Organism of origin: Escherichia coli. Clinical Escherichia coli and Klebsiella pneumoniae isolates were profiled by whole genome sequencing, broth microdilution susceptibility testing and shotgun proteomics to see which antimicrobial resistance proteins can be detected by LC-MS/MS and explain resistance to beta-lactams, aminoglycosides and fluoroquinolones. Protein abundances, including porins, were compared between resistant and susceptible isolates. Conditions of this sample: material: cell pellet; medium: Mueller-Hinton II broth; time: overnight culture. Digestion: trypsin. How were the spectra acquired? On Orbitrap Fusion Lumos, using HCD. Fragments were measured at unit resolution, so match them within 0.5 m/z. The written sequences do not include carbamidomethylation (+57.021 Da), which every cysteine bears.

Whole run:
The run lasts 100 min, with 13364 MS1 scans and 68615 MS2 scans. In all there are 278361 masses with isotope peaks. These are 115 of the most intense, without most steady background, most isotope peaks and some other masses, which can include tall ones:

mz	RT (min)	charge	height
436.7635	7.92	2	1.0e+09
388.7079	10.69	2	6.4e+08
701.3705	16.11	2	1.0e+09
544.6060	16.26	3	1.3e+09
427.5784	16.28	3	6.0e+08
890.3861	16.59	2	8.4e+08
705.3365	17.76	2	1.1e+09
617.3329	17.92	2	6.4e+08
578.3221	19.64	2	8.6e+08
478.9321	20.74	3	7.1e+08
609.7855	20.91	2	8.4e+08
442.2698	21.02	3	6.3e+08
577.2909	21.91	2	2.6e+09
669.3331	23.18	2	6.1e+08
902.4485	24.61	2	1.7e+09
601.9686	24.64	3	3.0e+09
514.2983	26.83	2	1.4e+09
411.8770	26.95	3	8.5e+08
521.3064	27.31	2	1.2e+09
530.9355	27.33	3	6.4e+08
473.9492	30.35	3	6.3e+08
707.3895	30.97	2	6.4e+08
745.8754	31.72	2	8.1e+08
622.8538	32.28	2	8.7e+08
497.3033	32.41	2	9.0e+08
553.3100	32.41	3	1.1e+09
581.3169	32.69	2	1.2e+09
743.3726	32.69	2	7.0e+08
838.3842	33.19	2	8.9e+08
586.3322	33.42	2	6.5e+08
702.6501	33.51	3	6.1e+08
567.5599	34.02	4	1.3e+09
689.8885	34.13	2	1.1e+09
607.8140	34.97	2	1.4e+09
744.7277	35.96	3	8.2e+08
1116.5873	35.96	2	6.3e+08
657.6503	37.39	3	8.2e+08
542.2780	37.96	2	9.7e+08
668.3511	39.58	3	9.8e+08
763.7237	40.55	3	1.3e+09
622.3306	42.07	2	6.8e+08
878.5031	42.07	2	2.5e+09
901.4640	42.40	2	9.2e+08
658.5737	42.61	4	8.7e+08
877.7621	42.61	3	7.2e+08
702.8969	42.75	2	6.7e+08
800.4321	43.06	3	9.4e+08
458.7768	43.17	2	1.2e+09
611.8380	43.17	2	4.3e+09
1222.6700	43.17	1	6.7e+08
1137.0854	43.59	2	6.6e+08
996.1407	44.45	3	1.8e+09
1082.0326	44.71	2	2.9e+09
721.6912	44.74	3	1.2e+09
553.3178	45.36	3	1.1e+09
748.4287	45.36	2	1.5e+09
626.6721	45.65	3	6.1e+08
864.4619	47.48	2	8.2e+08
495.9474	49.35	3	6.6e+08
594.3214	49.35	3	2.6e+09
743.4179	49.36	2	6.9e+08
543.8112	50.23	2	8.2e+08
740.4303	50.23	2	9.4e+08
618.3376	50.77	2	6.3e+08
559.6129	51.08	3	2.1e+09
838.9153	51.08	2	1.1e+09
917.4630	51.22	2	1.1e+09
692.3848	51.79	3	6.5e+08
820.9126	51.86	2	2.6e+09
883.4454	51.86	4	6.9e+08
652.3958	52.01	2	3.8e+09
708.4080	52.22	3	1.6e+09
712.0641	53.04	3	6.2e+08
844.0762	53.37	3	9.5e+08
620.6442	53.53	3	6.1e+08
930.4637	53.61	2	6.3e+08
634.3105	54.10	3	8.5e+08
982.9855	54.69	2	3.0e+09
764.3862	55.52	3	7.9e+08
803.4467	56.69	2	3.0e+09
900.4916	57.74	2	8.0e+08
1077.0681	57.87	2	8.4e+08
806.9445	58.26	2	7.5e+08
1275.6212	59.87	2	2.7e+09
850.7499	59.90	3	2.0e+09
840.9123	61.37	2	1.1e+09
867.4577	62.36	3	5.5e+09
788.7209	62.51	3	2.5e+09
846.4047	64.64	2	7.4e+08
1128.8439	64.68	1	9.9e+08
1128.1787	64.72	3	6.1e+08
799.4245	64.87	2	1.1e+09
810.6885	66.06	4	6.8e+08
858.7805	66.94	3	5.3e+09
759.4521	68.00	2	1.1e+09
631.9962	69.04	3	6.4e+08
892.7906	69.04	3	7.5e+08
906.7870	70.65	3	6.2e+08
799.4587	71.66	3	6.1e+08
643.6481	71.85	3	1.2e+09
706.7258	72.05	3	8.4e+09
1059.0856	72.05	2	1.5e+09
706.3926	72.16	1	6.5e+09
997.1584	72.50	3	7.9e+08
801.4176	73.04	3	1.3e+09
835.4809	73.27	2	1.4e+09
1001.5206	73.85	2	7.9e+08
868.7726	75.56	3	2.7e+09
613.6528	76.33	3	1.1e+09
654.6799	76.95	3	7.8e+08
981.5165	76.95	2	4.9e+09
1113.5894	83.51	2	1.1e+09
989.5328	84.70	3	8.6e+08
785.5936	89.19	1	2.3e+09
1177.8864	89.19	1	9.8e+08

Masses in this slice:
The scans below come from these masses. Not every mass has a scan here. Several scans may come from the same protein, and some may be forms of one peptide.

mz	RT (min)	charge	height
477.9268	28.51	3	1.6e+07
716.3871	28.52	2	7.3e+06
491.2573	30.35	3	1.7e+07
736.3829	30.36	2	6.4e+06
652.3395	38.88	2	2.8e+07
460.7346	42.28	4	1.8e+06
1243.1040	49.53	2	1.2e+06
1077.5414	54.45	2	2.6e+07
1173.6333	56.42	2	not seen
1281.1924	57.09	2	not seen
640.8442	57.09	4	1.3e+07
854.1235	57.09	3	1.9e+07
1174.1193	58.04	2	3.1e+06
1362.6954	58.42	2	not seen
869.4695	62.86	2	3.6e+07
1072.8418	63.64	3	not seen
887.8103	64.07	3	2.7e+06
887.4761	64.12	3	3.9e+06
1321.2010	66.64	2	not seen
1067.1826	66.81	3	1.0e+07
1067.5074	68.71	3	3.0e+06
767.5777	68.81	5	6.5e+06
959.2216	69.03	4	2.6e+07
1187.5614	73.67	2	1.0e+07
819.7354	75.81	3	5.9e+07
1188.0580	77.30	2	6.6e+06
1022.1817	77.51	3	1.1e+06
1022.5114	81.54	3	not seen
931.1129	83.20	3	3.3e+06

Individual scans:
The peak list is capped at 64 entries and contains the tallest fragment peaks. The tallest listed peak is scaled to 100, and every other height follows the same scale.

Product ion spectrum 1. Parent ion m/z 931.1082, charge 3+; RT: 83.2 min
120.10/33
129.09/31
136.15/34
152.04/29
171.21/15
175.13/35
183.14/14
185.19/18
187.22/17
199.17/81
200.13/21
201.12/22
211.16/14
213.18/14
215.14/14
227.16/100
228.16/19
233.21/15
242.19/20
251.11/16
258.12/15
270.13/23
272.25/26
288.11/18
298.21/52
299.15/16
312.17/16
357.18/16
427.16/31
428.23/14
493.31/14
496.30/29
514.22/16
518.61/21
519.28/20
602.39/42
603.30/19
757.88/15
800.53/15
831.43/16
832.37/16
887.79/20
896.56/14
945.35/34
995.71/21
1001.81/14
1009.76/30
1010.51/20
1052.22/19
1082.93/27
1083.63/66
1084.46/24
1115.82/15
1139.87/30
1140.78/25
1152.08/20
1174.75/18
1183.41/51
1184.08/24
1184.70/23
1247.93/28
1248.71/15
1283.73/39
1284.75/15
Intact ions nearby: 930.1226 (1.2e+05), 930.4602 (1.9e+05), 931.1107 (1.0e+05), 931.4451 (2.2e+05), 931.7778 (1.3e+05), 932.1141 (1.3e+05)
Likeliest peptide: [Delta:H(2)C(2)]-EAAESLFENLFFSEDRYDLSAVGR (85%)
Protein: DNA-directed RNA polymerase subunit beta (rpoB, P0A8V4)
Peaks accounted for: imm F 120.10, imm Y 136.15, y1 175.13, a2 199.17, y2-NH3 215.14, b2 227.16, a3 270.13, b3 298.21, b4 427.16, b5-H2O 496.30, b5 514.22, y6 602.39, y6+i 603.30, y13^2 757.88, y14^2 831.43, y21^3 832.37, y16^2 945.35, y17^2 1009.76, y18^2 1082.93, y19^2 1139.87, b19^2 1152.08, y20^2 1183.41, y21^2 1247.93

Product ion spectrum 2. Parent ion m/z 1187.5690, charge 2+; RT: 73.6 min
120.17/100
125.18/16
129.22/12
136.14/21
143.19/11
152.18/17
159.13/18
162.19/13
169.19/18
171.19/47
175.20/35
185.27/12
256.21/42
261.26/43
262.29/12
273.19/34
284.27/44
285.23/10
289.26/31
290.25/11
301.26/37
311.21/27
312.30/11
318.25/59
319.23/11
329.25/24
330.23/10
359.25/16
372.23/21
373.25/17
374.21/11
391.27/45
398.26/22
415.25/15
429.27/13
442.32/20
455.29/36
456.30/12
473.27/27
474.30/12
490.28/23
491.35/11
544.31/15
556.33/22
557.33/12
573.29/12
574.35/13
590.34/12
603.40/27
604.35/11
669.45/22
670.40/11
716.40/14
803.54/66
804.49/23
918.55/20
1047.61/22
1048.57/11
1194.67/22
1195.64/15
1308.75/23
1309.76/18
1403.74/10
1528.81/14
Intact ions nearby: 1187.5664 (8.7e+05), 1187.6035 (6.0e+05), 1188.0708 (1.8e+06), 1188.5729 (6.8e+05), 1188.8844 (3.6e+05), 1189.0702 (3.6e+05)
Likeliest peptide: VAFMPWNGYNFEDSILVSER (99%)
Protein: DNA-directed RNA polymerase subunit beta (rpoB, P0A8V4)
Peaks accounted for: imm F 120.17, imm Y 136.14, a2 143.19, imm W 159.13, b2 171.19, y1 175.20, b3 318.25, y3 391.27, y4-NH3 473.27, y4 490.28, y5 603.40, y5+i 604.35, y6 716.40, y7 803.54, y7+i 804.49, y8 918.55, y9 1047.61, y10 1194.67, y10+i 1195.64, y11 1308.75, y11+i 1309.76, y13 1528.81

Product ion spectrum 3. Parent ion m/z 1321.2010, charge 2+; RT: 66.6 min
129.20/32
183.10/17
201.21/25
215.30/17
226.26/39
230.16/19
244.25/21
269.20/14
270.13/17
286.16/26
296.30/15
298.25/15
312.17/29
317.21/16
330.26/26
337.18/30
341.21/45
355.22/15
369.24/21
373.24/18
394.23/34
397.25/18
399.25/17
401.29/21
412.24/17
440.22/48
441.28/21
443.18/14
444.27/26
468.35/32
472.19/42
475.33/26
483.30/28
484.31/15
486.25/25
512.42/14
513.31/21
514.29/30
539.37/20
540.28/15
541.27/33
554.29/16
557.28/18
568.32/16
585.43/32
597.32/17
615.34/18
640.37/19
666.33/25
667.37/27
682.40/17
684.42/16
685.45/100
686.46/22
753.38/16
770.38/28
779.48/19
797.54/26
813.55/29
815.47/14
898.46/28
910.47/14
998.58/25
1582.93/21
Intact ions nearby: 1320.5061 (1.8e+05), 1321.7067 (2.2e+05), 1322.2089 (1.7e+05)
Likeliest peptide: LSLGDLDTLMPQDMINAKPISAAVK (90%)
Protein: DNA-directed RNA polymerase subunit beta (rpoB, P0A8V4)
Peaks accounted for: y1-H2O 129.20, b2-H2O 183.10, b2 201.21, a3 286.16, b3-H2O 296.30, y3 317.21, b5-H2O 468.35, y5 475.33, b5 486.25, y7-H2O 667.37, y7 685.45, b8-H2O 797.54, y8 813.55, b8 815.47, b9-H2O 910.47, y10 998.58, y15 1582.93

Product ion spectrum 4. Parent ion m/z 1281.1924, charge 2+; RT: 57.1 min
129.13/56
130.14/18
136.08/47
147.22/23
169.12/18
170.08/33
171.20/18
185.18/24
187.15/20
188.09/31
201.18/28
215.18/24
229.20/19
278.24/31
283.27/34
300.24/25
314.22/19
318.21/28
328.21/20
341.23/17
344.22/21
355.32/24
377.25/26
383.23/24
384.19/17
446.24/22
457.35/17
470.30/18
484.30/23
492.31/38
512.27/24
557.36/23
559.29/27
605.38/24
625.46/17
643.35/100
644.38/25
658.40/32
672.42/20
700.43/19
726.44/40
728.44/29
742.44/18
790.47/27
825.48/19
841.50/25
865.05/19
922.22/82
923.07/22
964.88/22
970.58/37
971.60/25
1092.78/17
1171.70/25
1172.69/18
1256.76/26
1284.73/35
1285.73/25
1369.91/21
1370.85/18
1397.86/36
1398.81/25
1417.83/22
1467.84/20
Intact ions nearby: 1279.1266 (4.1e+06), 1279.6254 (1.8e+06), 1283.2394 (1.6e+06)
Likeliest peptide: SLLREEIEGSGILSKDDIIDVMK via the M+1 peak (90%)
Protein: DNA-directed RNA polymerase subunit beta (rpoB, P0A8V4)
Peaks accounted for: y1-H2O 129.13, y1 147.22, b2 201.18, y2 278.24, b3 314.22, y3 377.25, b4 470.30, y4 492.31, y5 605.38, a6 or y6-H2O 700.43, b6 728.44, b7 841.50, b17^2 922.22, b8 970.58, b8+i 971.60, b20^2 1092.78, b11 1171.70, b11+i 1172.69, a12 1256.76, b12 1284.73, b12+i 1285.73, b13 1397.86, b13+i 1398.81, b14-NH3 1467.84

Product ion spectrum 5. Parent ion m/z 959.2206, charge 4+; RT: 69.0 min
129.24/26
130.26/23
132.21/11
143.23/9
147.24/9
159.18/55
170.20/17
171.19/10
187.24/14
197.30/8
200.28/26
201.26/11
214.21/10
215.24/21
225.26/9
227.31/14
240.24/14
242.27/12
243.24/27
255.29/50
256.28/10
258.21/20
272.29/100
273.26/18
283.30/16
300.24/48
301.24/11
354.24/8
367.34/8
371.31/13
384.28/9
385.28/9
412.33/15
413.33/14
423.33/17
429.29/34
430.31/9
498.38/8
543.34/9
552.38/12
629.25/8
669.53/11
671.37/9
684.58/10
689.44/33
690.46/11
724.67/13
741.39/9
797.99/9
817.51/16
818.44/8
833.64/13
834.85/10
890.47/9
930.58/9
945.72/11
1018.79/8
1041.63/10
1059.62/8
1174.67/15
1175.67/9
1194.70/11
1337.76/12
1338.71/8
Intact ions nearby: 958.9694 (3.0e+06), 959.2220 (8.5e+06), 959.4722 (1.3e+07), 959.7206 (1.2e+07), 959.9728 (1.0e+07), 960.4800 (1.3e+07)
Likeliest peptide: WLELGLTDEEKQNQLEQLAEQYDELKHEFEK via the M+1 peak (75%)
Protein: DNA-directed RNA polymerase subunit beta (rpoB, P0A8V4), if the peptide is right
Peaks accounted for: y1 147.24, imm W 159.18, y2-H2O 258.21, a2 272.29, b2 300.24, y3 423.33, b3 429.29, b3+i 430.31, y4 552.38, y10^2 669.53, y5-H2O 671.37, y5 689.44, y5+i 690.46, y12^2 or y19^3 797.99, y6 817.51, y6+i 818.44, y13^2 833.64, y7 930.58, y16^2 1018.79, y8-H2O or y25^3 1041.63, y8 1059.62, y9 1174.67, y9+i 1175.67, y10 1337.76, y10+i 1338.71

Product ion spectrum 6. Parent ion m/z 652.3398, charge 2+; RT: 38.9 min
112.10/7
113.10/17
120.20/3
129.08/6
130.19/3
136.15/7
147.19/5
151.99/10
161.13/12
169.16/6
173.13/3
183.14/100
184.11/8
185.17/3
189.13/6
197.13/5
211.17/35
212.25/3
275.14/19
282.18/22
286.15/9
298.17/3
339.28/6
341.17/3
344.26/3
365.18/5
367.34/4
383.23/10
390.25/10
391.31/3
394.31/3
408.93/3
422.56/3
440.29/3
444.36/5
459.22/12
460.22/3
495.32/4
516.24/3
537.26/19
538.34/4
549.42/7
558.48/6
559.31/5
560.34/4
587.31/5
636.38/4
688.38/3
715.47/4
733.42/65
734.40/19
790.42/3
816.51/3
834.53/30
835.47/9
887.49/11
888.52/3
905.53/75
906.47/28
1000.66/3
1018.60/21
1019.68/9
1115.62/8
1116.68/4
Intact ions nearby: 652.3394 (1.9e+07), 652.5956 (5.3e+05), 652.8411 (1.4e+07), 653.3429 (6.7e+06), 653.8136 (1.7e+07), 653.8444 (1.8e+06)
Likeliest peptide: GMPIATPVFDGAK (99%)
Protein: DNA-directed RNA polymerase subunit beta (rpoB, P0A8V4)
Peaks accounted for: imm F 120.20, y1-H2O 129.08, y1 147.19, a2 161.13, b2 189.13, y3 275.14, b3 286.15, y7^2 367.34, y4 390.25, y4+i 391.31, y5 537.26, y5+i 538.34, y11^2 558.48, y6 636.38, y7-H2O 715.47, y7 733.42, y7+i 734.40, y8-H2O 816.51, y8 834.53, y8+i 835.47, y9-H2O 887.49, y9 905.53, y9+i 906.47, y10-H2O 1000.66, y10 1018.60, y10+i 1019.68, y11 1115.62, y11+i 1116.68

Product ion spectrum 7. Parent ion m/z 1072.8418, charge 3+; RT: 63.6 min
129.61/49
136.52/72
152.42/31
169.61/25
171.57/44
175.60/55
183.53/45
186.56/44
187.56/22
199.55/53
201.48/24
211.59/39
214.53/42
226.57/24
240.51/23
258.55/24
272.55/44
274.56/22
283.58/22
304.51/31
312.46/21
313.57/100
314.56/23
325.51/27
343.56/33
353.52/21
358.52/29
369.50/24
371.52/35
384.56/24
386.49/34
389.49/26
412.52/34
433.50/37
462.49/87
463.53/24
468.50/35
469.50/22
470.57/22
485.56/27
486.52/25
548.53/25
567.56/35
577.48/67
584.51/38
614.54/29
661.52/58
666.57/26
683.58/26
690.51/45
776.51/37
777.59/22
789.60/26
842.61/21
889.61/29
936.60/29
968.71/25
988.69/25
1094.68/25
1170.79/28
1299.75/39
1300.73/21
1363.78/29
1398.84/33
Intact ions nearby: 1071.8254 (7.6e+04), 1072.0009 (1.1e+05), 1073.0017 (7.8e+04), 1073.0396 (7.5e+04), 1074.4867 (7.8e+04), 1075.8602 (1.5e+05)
Likeliest peptide: DIKEQEVYMGEIPLM[Oxidation]TDNGTFVIN[Deamidated]GTER (50%); or DIKEQEVYM[Oxidation]GEIPLMTDNGTFVIN[Deamidated]GTER (35%)
Protein: DNA-directed RNA polymerase subunit beta (rpoB, P0A8V4)
Peaks accounted for, assuming the first: imm Y 136.52, y1 175.60, y2 304.51, y4 462.49, y4+i 463.53, y5 577.48, b5 614.54, y6 690.51, y7 789.60, b7 842.61, y8 936.60, b8-NH3 988.69, y10 1094.68

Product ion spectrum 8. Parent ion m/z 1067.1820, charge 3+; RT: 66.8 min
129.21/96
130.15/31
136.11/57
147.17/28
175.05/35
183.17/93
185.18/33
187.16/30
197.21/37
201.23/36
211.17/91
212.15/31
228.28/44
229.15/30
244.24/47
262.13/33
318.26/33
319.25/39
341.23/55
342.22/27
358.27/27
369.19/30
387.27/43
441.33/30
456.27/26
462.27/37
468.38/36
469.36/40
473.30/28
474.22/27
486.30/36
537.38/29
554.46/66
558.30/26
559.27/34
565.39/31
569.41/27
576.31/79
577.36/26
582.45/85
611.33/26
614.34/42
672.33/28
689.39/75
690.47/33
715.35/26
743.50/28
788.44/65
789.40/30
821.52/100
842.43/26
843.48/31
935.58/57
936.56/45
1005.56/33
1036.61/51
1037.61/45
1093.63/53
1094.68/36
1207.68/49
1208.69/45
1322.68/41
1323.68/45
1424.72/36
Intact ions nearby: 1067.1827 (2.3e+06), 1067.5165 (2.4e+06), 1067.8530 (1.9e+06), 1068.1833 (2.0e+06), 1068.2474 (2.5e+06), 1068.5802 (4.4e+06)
Likeliest peptide: DIKEQEVYMGEIPLMTDNGTFVINGTER (99%)
Protein: DNA-directed RNA polymerase subunit beta (rpoB, P0A8V4)
Peaks accounted for: imm Y 136.11, y1 175.05, a2 201.23, b2-H2O 211.17, y4 462.27, y8^2 or b4-H2O 468.38, b4 486.30, y5-H2O 558.30, y5 576.31, y5+i 577.36, b5 614.34, y6-NH3 672.33, y6 689.39, y6+i 690.47, a6 715.35, b6 743.50, y7 788.44, y7+i 789.40, b7 842.43, y8 935.58, b8 1005.56, y9 1036.61, y10 1093.63, y10+i 1094.68, y11 1207.68, y11+i 1208.69, y12 or b11 1322.68

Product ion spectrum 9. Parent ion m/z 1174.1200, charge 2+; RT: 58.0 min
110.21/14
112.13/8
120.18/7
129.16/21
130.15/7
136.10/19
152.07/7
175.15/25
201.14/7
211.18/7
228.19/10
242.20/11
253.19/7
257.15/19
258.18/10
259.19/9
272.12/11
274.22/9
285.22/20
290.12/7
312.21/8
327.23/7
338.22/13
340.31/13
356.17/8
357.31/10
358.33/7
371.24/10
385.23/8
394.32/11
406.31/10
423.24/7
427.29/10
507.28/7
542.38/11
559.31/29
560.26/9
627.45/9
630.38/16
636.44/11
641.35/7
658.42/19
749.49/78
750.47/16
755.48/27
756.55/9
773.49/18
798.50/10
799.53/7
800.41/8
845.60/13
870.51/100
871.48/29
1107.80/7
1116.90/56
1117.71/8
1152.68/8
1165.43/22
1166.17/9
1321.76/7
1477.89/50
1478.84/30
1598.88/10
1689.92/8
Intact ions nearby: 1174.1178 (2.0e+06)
Likeliest peptide: DSSLRVPN[Deamidated]GVSGTVIDVQVFTR (99%)
Protein: DNA-directed RNA polymerase subunit beta (rpoB, P0A8V4)
Peaks accounted for: imm F 120.18, y1 or a2 175.15, b3-H2O 272.12, b3 290.12, b4-H2O 385.23, y3-NH3 406.31, y3 423.24, b5-NH3 542.38, b5 559.31, b5+i 560.26, a6 630.38, b13^2 636.44, b6-NH3 641.35, b6 658.42, y6 749.49, y6+i 750.47, b7 755.48, b7+i 756.55, y16^2 845.60, b8 870.51, b8+i 871.48, y21-H2O^2 1107.80, y21^2 1116.90, b12-H2O 1152.68, precursor-H2O^2 1165.43, y12 1321.76, y14 1477.89, y14+i 1478.84, b16 1598.88, y16 1689.92

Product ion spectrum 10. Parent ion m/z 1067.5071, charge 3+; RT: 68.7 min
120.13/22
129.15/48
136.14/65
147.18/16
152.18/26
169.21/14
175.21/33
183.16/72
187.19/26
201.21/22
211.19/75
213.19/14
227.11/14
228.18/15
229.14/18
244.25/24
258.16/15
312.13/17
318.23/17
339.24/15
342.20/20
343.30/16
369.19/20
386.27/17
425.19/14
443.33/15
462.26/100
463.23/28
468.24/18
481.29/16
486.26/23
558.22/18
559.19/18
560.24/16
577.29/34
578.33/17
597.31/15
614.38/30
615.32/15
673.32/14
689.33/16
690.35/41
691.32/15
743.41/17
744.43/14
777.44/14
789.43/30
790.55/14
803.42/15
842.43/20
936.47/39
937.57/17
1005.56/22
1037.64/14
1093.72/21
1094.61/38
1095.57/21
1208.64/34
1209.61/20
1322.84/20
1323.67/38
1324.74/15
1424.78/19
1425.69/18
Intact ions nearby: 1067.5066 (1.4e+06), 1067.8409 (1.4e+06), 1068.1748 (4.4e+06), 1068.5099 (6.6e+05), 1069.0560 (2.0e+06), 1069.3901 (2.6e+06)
Relative to scan 8, the neutral mass is about 0.98 Da heavier. Shared peaks include scan 8's b4, b5, b6, b7, b8, y1 and y4.
Likeliest peptide: DIKEQEVYMGEIPLMTDNGTFVIN[Deamidated]GTER (90%)
Protein: DNA-directed RNA polymerase subunit beta (rpoB, P0A8V4)
Peaks accounted for: imm F 120.13, imm Y 136.14, y1 175.21, a2 201.21, b2-H2O 211.19, b2 229.14, b3-H2O 339.24, y4 462.26, y4+i 463.23, b4-H2O 468.24, b4 486.26, y5 577.29, y5+i 578.33, b5-NH3 or b10^2 597.31, b5 614.38, b5+i 615.32, y6-NH3 673.32, y6 690.35, y6+i 691.32, b6 743.41, y7 789.43, y7+i 790.55, b7 842.43, y8 936.47, y8+i 937.57, b8 1005.56, y9 1037.64, y10 1094.61, y10+i 1095.57, y11 1208.64, y11+i 1209.61, y12 1323.67, y12+i 1324.74, y13 1424.78, y13+i 1425.69

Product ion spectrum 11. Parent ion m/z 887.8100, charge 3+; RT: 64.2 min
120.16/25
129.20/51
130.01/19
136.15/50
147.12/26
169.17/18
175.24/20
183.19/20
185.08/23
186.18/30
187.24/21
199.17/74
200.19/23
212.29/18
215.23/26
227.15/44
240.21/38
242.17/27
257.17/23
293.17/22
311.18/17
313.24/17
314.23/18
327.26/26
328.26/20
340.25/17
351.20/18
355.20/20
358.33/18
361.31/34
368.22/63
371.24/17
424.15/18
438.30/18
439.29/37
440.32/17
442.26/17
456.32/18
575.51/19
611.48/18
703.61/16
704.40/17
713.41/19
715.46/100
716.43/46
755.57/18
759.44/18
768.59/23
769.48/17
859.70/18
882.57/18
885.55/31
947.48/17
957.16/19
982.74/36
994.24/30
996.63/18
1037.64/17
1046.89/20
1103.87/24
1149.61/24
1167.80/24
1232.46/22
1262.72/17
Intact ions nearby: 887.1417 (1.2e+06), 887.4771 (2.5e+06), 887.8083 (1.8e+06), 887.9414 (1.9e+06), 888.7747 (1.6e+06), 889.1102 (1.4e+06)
Likeliest peptide: LLYEMVDREIANAQQGLPSGITLK via the M+2 peak (75%); or LLYEMVDREIAN[Deamidated]AQQGLPSGITLK via the M+1 peak (5%)
Protein: Polyphosphate kinase (ppk, P0A7B2)
Peaks accounted for, assuming the first: y1-H2O 129.20, imm Y 136.15, y1 147.12, a2 199.17, b2 227.15, y2-H2O 242.17, y7^2 358.33, y3 361.31, y4-H2O 456.32, b9^2 575.51, y7 715.46, y7+i 716.43, y9 885.55, y10-NH3 or y19-H2O^2 996.63, b9 1149.61, b10 1262.72

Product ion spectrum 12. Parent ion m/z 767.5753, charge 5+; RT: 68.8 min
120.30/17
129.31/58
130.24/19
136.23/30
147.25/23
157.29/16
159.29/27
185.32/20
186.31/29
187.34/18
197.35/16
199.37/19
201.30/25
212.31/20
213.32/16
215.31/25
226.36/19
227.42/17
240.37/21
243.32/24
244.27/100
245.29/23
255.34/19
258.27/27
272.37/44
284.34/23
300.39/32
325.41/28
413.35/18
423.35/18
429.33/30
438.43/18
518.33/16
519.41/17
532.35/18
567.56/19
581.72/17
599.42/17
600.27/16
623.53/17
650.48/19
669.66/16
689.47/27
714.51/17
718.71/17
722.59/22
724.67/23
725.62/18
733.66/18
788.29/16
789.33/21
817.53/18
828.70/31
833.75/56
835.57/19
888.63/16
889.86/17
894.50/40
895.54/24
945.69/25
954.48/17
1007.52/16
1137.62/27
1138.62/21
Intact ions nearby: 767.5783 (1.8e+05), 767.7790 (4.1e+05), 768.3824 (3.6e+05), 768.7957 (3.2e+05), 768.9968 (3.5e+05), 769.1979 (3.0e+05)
Likeliest peptide: WLELGLTDEEKQNQLEQ[Deamidated]LAEQYDELKHEFEK (25%); or WLELGLTDEEKQNQLEQLAEQYDELKHEFEK via the M+1 peak (20%); or WLELGLTDEEKQN[Deamidated]QLEQLAEQYDELKHEFEK (20%); or WLELGLTDEEKQNQLEQLAEQ[Deamidated]YDELKHEFEK (15%)
Protein: DNA-directed RNA polymerase subunit beta (rpoB, P0A8V4), if the peptide is right
Peaks accounted for, assuming the first: imm F 120.30, y1-H2O 129.31, imm Y 136.23, y1 147.25, imm W 159.29, y3^2 212.31, y2-H2O 258.27, a2 272.37, b2 300.39, y3 423.35, b3 429.33, b5 599.42, y10^2 669.66, y5 689.47, y11^2 733.66, y6 817.53, y13^2 833.75, y15^2 954.48

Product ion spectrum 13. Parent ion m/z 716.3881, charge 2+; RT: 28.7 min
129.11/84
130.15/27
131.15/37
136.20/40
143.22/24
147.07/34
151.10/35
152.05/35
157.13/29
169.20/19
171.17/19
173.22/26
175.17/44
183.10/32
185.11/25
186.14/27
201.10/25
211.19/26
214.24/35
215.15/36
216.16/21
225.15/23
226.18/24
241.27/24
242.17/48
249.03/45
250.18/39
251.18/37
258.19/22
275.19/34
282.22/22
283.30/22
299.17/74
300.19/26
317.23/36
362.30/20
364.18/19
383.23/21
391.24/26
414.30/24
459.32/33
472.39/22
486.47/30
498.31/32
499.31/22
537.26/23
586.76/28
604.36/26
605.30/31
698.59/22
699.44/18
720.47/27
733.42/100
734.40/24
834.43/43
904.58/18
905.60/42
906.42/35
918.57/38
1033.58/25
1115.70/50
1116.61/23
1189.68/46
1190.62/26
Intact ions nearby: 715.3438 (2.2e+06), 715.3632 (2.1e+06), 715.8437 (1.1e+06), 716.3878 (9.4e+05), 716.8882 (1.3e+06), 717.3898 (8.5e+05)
Relative to scan 6, the neutral mass is about 128.10 Da heavier. The peaks in common include that scan's y1, y3, y5, y7, y8, y9 and y11. Moved by the same mass: that scan's b2 to 317.23 (b3 here), b3 to 414.30 (b4 here).
Likeliest peptide: KGMPIATPVFDGAK (99%)
Protein: DNA-directed RNA polymerase subunit beta (rpoB, P0A8V4)
Peaks accounted for: y1-H2O 129.11, y1 147.07, b2-NH3 169.20, b2 186.14, y2-NH3 201.10, y3-NH3 258.19, y3 275.19, b3-H2O 299.17, b3 317.23, b4 414.30, y5 537.26, b7 699.44, y7 733.42, y7+i 734.40, y8 834.43, y9 905.60, y11 1115.70, y11+i 1116.61

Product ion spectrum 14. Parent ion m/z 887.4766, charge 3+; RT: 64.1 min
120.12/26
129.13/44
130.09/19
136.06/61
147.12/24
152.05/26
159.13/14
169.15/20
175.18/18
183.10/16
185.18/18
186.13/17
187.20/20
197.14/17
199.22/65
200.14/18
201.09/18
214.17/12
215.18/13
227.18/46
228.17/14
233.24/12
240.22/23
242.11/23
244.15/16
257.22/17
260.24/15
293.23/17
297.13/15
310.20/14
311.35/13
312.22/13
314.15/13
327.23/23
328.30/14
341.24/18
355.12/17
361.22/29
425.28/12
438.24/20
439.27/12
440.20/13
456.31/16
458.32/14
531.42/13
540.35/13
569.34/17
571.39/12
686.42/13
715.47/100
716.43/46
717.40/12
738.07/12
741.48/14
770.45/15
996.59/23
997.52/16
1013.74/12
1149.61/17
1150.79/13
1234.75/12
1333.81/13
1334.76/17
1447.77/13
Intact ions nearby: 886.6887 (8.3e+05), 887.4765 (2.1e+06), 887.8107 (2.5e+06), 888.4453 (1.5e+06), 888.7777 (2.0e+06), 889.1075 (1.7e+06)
Likeliest peptide: LLYEMVDREIANAQQGLPSGITLK via the M+1 peak (90%)
Protein: Polyphosphate kinase (ppk, P0A7B2)
Peaks accounted for: y1-H2O 129.13, imm Y 136.06, y1 147.12, a2 199.22, b2 227.18, y2-H2O 242.11, y2 260.24, y3 361.22, y4-H2O 456.31, y5 531.42, y11^2 571.39, y7 715.47, y7+i 716.43, y10-NH3 or y19-H2O^2 996.59, y10 1013.74, b9 1149.61, b9+i 1150.79, b11 1333.81, b12 1447.77

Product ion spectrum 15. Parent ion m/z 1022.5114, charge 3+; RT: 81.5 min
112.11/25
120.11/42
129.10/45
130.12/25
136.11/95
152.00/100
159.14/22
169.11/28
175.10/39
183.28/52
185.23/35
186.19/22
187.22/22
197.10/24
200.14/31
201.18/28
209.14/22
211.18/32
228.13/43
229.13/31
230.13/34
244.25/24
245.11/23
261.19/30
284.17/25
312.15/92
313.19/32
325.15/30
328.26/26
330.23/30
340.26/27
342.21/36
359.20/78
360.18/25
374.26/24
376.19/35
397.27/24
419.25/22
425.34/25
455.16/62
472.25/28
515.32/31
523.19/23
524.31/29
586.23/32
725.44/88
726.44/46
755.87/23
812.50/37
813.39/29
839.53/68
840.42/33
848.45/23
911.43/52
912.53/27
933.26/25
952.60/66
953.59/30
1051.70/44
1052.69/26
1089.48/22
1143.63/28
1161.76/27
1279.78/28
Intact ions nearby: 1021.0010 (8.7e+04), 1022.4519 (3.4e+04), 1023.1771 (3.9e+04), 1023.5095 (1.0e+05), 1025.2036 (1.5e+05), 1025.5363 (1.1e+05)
Likeliest peptide: INPIEDMPYDEN[Deamidated]GTPVDIVLNPLGVPSR (80%); or INPIEDMPYDENGTPVDIVLNPLGVPSR via the M+1 peak (5%)
Protein: DNA-directed RNA polymerase subunit beta (rpoB, P0A8V4)
Peaks accounted for, assuming the first: imm Y 136.11, y1 175.10, a2 200.14, b2 228.13, y2-H2O 244.25, b5^2 284.17, b3 325.15, y3 359.20, y3+i 360.18, y5 515.32, y7 725.44, y7+i 726.44, y8 839.53, y8+i 840.42, y9 952.60, y9+i 953.59, y10 1051.70, y10+i 1052.69, y12 1279.78

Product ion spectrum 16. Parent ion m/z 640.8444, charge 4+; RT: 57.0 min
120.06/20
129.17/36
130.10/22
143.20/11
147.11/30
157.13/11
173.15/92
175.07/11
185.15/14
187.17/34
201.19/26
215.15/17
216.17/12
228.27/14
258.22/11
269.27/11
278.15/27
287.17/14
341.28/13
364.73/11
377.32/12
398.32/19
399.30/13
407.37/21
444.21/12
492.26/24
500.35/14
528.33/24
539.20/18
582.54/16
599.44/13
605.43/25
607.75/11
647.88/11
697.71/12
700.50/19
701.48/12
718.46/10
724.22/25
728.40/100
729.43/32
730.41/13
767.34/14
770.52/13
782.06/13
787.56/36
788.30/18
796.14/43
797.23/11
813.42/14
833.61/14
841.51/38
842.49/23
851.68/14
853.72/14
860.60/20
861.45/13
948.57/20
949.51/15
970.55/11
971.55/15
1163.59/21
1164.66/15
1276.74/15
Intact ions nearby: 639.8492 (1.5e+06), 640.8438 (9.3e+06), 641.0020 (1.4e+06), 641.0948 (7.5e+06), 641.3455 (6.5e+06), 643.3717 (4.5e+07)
Likeliest peptide: SLLREEIEGSGILSKDDIIDVMK (99%)
Protein: DNA-directed RNA polymerase subunit beta (rpoB, P0A8V4)
Peaks accounted for: y1-H2O 129.17, y1 147.11, a2 173.15, b2 201.19, y2 278.15, b6^2 364.73, y3 377.32, y4 492.26, y10^2 582.54, b5 599.44, y5 605.43, y6-H2O or a6 700.50, y6 718.46, y13^2 724.22, b6 728.40, b6+i 729.43, y14^2 767.34, y21^3 787.56, y15^2 796.14, b7 841.51, b7+i 842.49, y16^2 860.60, y8 948.57, y8+i 949.51, b8 970.55, y10 1163.59, y10+i 1164.66, y11 1276.74

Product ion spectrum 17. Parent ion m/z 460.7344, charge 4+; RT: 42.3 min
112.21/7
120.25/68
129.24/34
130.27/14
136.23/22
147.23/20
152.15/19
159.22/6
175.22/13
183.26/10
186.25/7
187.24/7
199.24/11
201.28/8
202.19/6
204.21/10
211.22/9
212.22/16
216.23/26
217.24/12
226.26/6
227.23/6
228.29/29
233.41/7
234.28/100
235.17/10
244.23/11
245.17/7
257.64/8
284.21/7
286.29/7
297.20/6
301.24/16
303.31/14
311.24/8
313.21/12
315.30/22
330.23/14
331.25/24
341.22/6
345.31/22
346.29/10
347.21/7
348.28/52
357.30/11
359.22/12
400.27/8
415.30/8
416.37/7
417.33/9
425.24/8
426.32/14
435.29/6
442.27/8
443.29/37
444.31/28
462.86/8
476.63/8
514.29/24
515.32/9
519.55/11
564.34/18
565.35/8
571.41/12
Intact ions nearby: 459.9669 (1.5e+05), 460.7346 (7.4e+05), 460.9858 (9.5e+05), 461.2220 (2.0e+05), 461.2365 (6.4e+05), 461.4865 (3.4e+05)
Likeliest peptide: YHNFKDFINFPNVGK (99%)
Protein: Polyphosphate kinase (ppk, P0A7B2)
Peaks accounted for: imm F 120.25, y1-H2O 129.24, imm Y 136.23, y1 147.23, y2-H2O 186.25, y2 204.21, y3-NH3 286.29, b2 301.24, y3 303.31, y4-NH3 400.27, b3 415.30, y4 417.33, b10^3 443.29, y5 514.29, y5+i 515.32

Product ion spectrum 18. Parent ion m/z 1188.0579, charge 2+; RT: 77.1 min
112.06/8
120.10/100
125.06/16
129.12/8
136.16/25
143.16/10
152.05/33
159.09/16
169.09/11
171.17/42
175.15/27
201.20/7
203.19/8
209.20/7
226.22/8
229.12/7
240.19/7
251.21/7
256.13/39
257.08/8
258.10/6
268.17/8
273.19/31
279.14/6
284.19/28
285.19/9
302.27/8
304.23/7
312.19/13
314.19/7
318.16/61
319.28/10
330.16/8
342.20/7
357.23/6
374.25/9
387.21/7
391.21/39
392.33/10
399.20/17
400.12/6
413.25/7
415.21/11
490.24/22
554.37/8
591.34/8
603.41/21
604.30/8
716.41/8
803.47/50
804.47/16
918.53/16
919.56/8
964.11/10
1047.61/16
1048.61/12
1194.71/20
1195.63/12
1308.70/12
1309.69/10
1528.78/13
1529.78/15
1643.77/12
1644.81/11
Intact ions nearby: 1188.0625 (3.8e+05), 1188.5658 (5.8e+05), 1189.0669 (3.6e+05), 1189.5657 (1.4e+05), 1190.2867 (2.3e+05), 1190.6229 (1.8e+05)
Compared with scan 2, the neutral mass is about 0.98 Da heavier. Recurring here: scan 2's y5, y6, y7, y8, y9, y10, y11 and y13.
Likeliest peptide: VAFMPWN[Deamidated]GYNFEDSILVSER (90%); or VAFMPWNGYN[Deamidated]FEDSILVSER (10%)
Protein: DNA-directed RNA polymerase subunit beta (rpoB, P0A8V4)
Peaks accounted for, assuming the first: imm F 120.10, imm Y 136.16, a2 143.16, imm W 159.09, b2 171.17, y1 175.15, y2 304.23, b3 318.16, y3-NH3 374.25, y3 391.21, y3+i 392.33, y4 490.24, y5 603.41, y5+i 604.30, y6 716.41, y7 803.47, y7+i 804.47, y8 918.53, y8+i 919.56, y16^2 964.11, y9 1047.61, y9+i 1048.61, y10 1194.71, y10+i 1195.63, y11 1308.70, y11+i 1309.69, y13 1528.78, y13+i 1529.78, y14 1643.77, y14+i 1644.81

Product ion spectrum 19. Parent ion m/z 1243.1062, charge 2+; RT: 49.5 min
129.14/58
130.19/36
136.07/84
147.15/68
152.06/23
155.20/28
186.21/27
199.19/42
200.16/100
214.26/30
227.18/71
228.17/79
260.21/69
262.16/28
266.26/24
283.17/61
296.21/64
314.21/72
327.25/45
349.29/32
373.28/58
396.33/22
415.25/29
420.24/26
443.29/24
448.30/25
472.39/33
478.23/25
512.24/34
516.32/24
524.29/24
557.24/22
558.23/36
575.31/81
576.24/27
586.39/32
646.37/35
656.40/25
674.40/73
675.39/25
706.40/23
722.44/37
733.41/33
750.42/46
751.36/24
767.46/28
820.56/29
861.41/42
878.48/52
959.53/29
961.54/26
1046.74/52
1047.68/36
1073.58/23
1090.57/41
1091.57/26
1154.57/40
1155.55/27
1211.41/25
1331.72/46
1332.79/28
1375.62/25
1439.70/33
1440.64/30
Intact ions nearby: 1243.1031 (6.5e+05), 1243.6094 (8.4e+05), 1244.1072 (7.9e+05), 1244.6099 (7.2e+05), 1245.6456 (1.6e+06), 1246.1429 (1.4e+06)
Likeliest peptide: NIVDGNHQM[Oxidation]EPGMPESFNVLLK (90%)
Protein: DNA-directed RNA polymerase subunit beta (rpoB, P0A8V4)
Peaks accounted for: y1-H2O 129.14, y1 147.15, a2 200.16, b2 228.17, y2 260.21, b3 327.25, y3 373.28, y4 472.39, y5 586.39, y6 or b7-NH3 733.41, b7 750.42, b7+i 751.36, y7 820.56, b8-NH3 861.41, b8 878.48, y9 1046.74, y9+i 1047.68, b10 1154.57, b10+i 1155.55, y12 1331.72, y12+i 1332.79, b13 1439.70, b13+i 1440.64

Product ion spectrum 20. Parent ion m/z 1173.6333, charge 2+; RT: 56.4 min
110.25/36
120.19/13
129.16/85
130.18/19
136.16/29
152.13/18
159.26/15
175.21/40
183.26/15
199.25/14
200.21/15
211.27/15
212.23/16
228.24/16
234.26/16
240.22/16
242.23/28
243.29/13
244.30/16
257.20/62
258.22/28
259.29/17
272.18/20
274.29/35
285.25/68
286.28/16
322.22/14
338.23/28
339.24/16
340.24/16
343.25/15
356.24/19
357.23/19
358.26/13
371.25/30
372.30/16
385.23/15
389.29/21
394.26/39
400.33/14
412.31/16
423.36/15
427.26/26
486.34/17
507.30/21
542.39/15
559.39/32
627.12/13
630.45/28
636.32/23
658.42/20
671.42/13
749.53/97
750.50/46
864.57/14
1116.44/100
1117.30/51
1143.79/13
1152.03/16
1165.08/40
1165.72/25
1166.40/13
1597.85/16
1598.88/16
Relative to scan 9, the neutral mass is about 0.97 Da lighter. Shared peaks include scan 9's b5, b6, y3, y6 and y21^2.
Likeliest peptide: DSSLRVPNGVSGTVIDVQVFTR (90%)
Protein: DNA-directed RNA polymerase subunit beta (rpoB, P0A8V4)
Peaks accounted for: imm F 120.19, y1 or a2 175.21, b3-H2O 272.18, b4-H2O 385.23, y3 423.36, b5-NH3 542.39, b5 559.39, a6 630.45, b6 658.42, y6 749.53, y6+i 750.50, y7 864.57, y21^2 1116.44, precursor-H2O^2 1165.08, b16 1597.85, b16+i 1598.88

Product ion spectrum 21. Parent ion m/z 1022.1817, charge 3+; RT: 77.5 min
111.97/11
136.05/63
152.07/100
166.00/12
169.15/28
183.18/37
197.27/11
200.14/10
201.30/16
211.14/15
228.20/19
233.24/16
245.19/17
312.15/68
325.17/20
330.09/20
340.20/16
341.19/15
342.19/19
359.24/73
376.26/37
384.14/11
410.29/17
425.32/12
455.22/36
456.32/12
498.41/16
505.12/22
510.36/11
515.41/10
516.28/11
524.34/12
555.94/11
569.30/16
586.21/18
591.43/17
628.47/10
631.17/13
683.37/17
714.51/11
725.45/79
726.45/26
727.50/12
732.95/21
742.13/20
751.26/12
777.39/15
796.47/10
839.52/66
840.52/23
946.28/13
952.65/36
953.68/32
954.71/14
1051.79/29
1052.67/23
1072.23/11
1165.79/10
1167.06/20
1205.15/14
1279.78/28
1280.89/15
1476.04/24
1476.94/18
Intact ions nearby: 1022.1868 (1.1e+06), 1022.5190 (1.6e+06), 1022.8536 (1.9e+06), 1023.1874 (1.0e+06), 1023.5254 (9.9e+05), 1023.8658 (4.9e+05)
Likeliest peptide: INPIEDMPYDENGTPVDIVLNPLGVPSR (90%)
Protein: DNA-directed RNA polymerase subunit beta (rpoB, P0A8V4)
Peaks accounted for: imm Y 136.05, a2 200.14, b2-NH3 211.14, b2 228.20, y2-NH3 245.19, b3 325.17, y3-NH3 342.19, y3 359.24, a4 410.29, y5 515.41, y6 628.47, y7 725.45, y7+i 726.45, b7-NH3 796.47, y8 839.52, y8+i 840.52, y9 952.65, y10 1051.79, y10+i 1052.67, y12 1279.78, y12+i 1280.89, y14 or y27^2 1476.04

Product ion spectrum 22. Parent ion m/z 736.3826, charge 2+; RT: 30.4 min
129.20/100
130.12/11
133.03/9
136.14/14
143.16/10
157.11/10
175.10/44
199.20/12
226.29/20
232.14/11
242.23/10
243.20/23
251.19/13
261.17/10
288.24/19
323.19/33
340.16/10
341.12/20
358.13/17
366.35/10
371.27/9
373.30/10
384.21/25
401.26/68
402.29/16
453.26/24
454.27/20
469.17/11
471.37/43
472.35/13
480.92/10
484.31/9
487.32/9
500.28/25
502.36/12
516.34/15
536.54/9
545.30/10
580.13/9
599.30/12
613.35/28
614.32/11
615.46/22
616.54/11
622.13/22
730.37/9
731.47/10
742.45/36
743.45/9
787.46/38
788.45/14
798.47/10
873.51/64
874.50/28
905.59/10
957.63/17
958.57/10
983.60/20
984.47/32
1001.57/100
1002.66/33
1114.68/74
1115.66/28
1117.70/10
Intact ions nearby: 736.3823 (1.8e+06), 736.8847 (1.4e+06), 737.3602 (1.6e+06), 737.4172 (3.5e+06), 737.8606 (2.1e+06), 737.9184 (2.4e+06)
Likeliest peptide: DNKLQMELVPER (99%)
Protein: DNA-directed RNA polymerase subunit beta (rpoB, P0A8V4)
Peaks accounted for: y1-H2O 157.11, y1 175.10, b3-H2O 340.16, b3-NH3 341.12, b3 358.13, y3-NH3 384.21, y3 401.26, y3+i 402.29, b4-H2O 453.26, b4 471.37, b4+i 472.35, y4 500.28, b5 599.30, y5 613.35, y5+i 614.32, y10^2 622.13, b6 730.37, y6 742.45, y6+i 743.45, y7 873.51, y7+i 874.50, y8-NH3 984.47, y8 1001.57, y8+i 1002.66, y9 1114.68, y9+i 1115.66

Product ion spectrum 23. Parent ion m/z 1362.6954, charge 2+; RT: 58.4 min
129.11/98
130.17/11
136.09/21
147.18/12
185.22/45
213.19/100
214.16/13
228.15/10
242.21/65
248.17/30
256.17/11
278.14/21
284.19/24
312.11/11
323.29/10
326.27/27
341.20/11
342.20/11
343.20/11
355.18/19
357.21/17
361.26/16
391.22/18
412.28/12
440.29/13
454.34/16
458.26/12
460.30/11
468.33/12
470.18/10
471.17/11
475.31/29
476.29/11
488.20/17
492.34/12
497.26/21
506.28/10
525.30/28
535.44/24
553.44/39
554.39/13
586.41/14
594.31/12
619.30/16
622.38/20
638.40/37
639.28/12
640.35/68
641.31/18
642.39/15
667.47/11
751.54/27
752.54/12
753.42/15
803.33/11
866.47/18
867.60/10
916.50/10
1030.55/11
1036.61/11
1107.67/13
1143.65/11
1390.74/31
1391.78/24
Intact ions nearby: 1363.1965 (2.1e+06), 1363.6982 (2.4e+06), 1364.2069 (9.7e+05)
Likeliest peptide: IVIKVNEDEMYPGEAGIDIYNLTK (99%)
Protein: DNA-directed RNA polymerase subunit beta (rpoB, P0A8V4)
Peaks accounted for: y1-H2O 129.11, imm Y 136.09, y1 147.18, a2 185.22, b2 213.19, y2 248.17, b3 326.27, y3 361.26, b4 454.34, y4-NH3 458.26, y4 475.31, y4+i 476.29, b5-H2O 535.44, b5 553.44, b5+i 554.39, y5 638.40, y5+i 639.28, b6 667.47, y6 751.54, y6+i 752.54, y7 866.47, y7+i 867.60, y9 1036.61, y10 1107.67, a10 1143.65, y13 1390.74, y13+i 1391.78

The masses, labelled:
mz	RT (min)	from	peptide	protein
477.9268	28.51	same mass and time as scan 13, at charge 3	KGMPIATPVFDGAK	rpoB
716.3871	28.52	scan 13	KGMPIATPVFDGAK	rpoB
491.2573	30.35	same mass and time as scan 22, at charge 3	DNKLQMELVPER	rpoB
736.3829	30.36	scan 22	DNKLQMELVPER	rpoB
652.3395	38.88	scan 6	GMPIATPVFDGAK	rpoB
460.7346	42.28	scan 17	YHNFKDFINFPNVGK	ppk
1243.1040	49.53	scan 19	NIVDGNHQM[Oxidation]EPGMPESFNVLLK	rpoB
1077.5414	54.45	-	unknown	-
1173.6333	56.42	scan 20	DSSLRVPNGVSGTVIDVQVFTR	rpoB
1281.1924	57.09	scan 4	SLLREEIEGSGILSKDDIIDVMK via the M+1 peak	rpoB
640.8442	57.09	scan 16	SLLREEIEGSGILSKDDIIDVMK	rpoB
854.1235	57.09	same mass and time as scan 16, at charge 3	SLLREEIEGSGILSKDDIIDVMK	rpoB
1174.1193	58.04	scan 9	DSSLRVPN[Deamidated]GVSGTVIDVQVFTR	rpoB
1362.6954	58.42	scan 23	IVIKVNEDEMYPGEAGIDIYNLTK	rpoB
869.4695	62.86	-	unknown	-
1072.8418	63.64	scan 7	DIKEQEVYMGEIPLM[Oxidation]TDNGTFVIN[Deamidated]GTER (site uncertain)	rpoB
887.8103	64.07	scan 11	LLYEMVDREIANAQQGLPSGITLK via the M+2 peak (uncertain)	ppk
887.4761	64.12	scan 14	LLYEMVDREIANAQQGLPSGITLK via the M+1 peak	ppk
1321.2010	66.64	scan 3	LSLGDLDTLMPQDMINAKPISAAVK	rpoB
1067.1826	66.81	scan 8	DIKEQEVYMGEIPLMTDNGTFVINGTER	rpoB
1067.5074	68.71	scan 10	DIKEQEVYMGEIPLMTDNGTFVIN[Deamidated]GTER	rpoB
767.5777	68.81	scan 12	WLELGLTDEEKQNQLEQ[Deamidated]LAEQYDELKHEFEK (only a guess)	rpoB, if the peptide is right
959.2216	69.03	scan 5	WLELGLTDEEKQNQLEQLAEQYDELKHEFEK via the M+1 peak (uncertain)	rpoB, if the peptide is right
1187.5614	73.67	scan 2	VAFMPWNGYNFEDSILVSER	rpoB
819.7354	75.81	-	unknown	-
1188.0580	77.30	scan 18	VAFMPWN[Deamidated]GYNFEDSILVSER (site uncertain)	rpoB
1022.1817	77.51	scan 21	INPIEDMPYDENGTPVDIVLNPLGVPSR	rpoB
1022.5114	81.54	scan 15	INPIEDMPYDEN[Deamidated]GTPVDIVLNPLGVPSR (modification uncertain)	rpoB
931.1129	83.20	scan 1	[Delta:H(2)C(2)]-EAAESLFENLFFSEDRYDLSAVGR	rpoB

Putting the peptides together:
- Scans 1, 2, 3, 4, 6, 7, 8, 9, 10, 13, 15, 16, 18, 19, 20, 21, 22 and 23: 12 peptides of DNA-directed RNA polymerase subunit beta (rpoB, P0A8V4). These scans cover residues 116-143, 234-245, 379-402, 408-430, 479-503, 732-755, 802-821, 915-936, 1079-1106, 1178-1191 and 1307-1328 of its 1342 residues. Scans 5 and 12 may belong here too.
- Scans 11, 14 and 17: 2 peptides of Polyphosphate kinase (ppk, P0A7B2). These scans cover residues 294-308 and 513-536 of its 688 residues.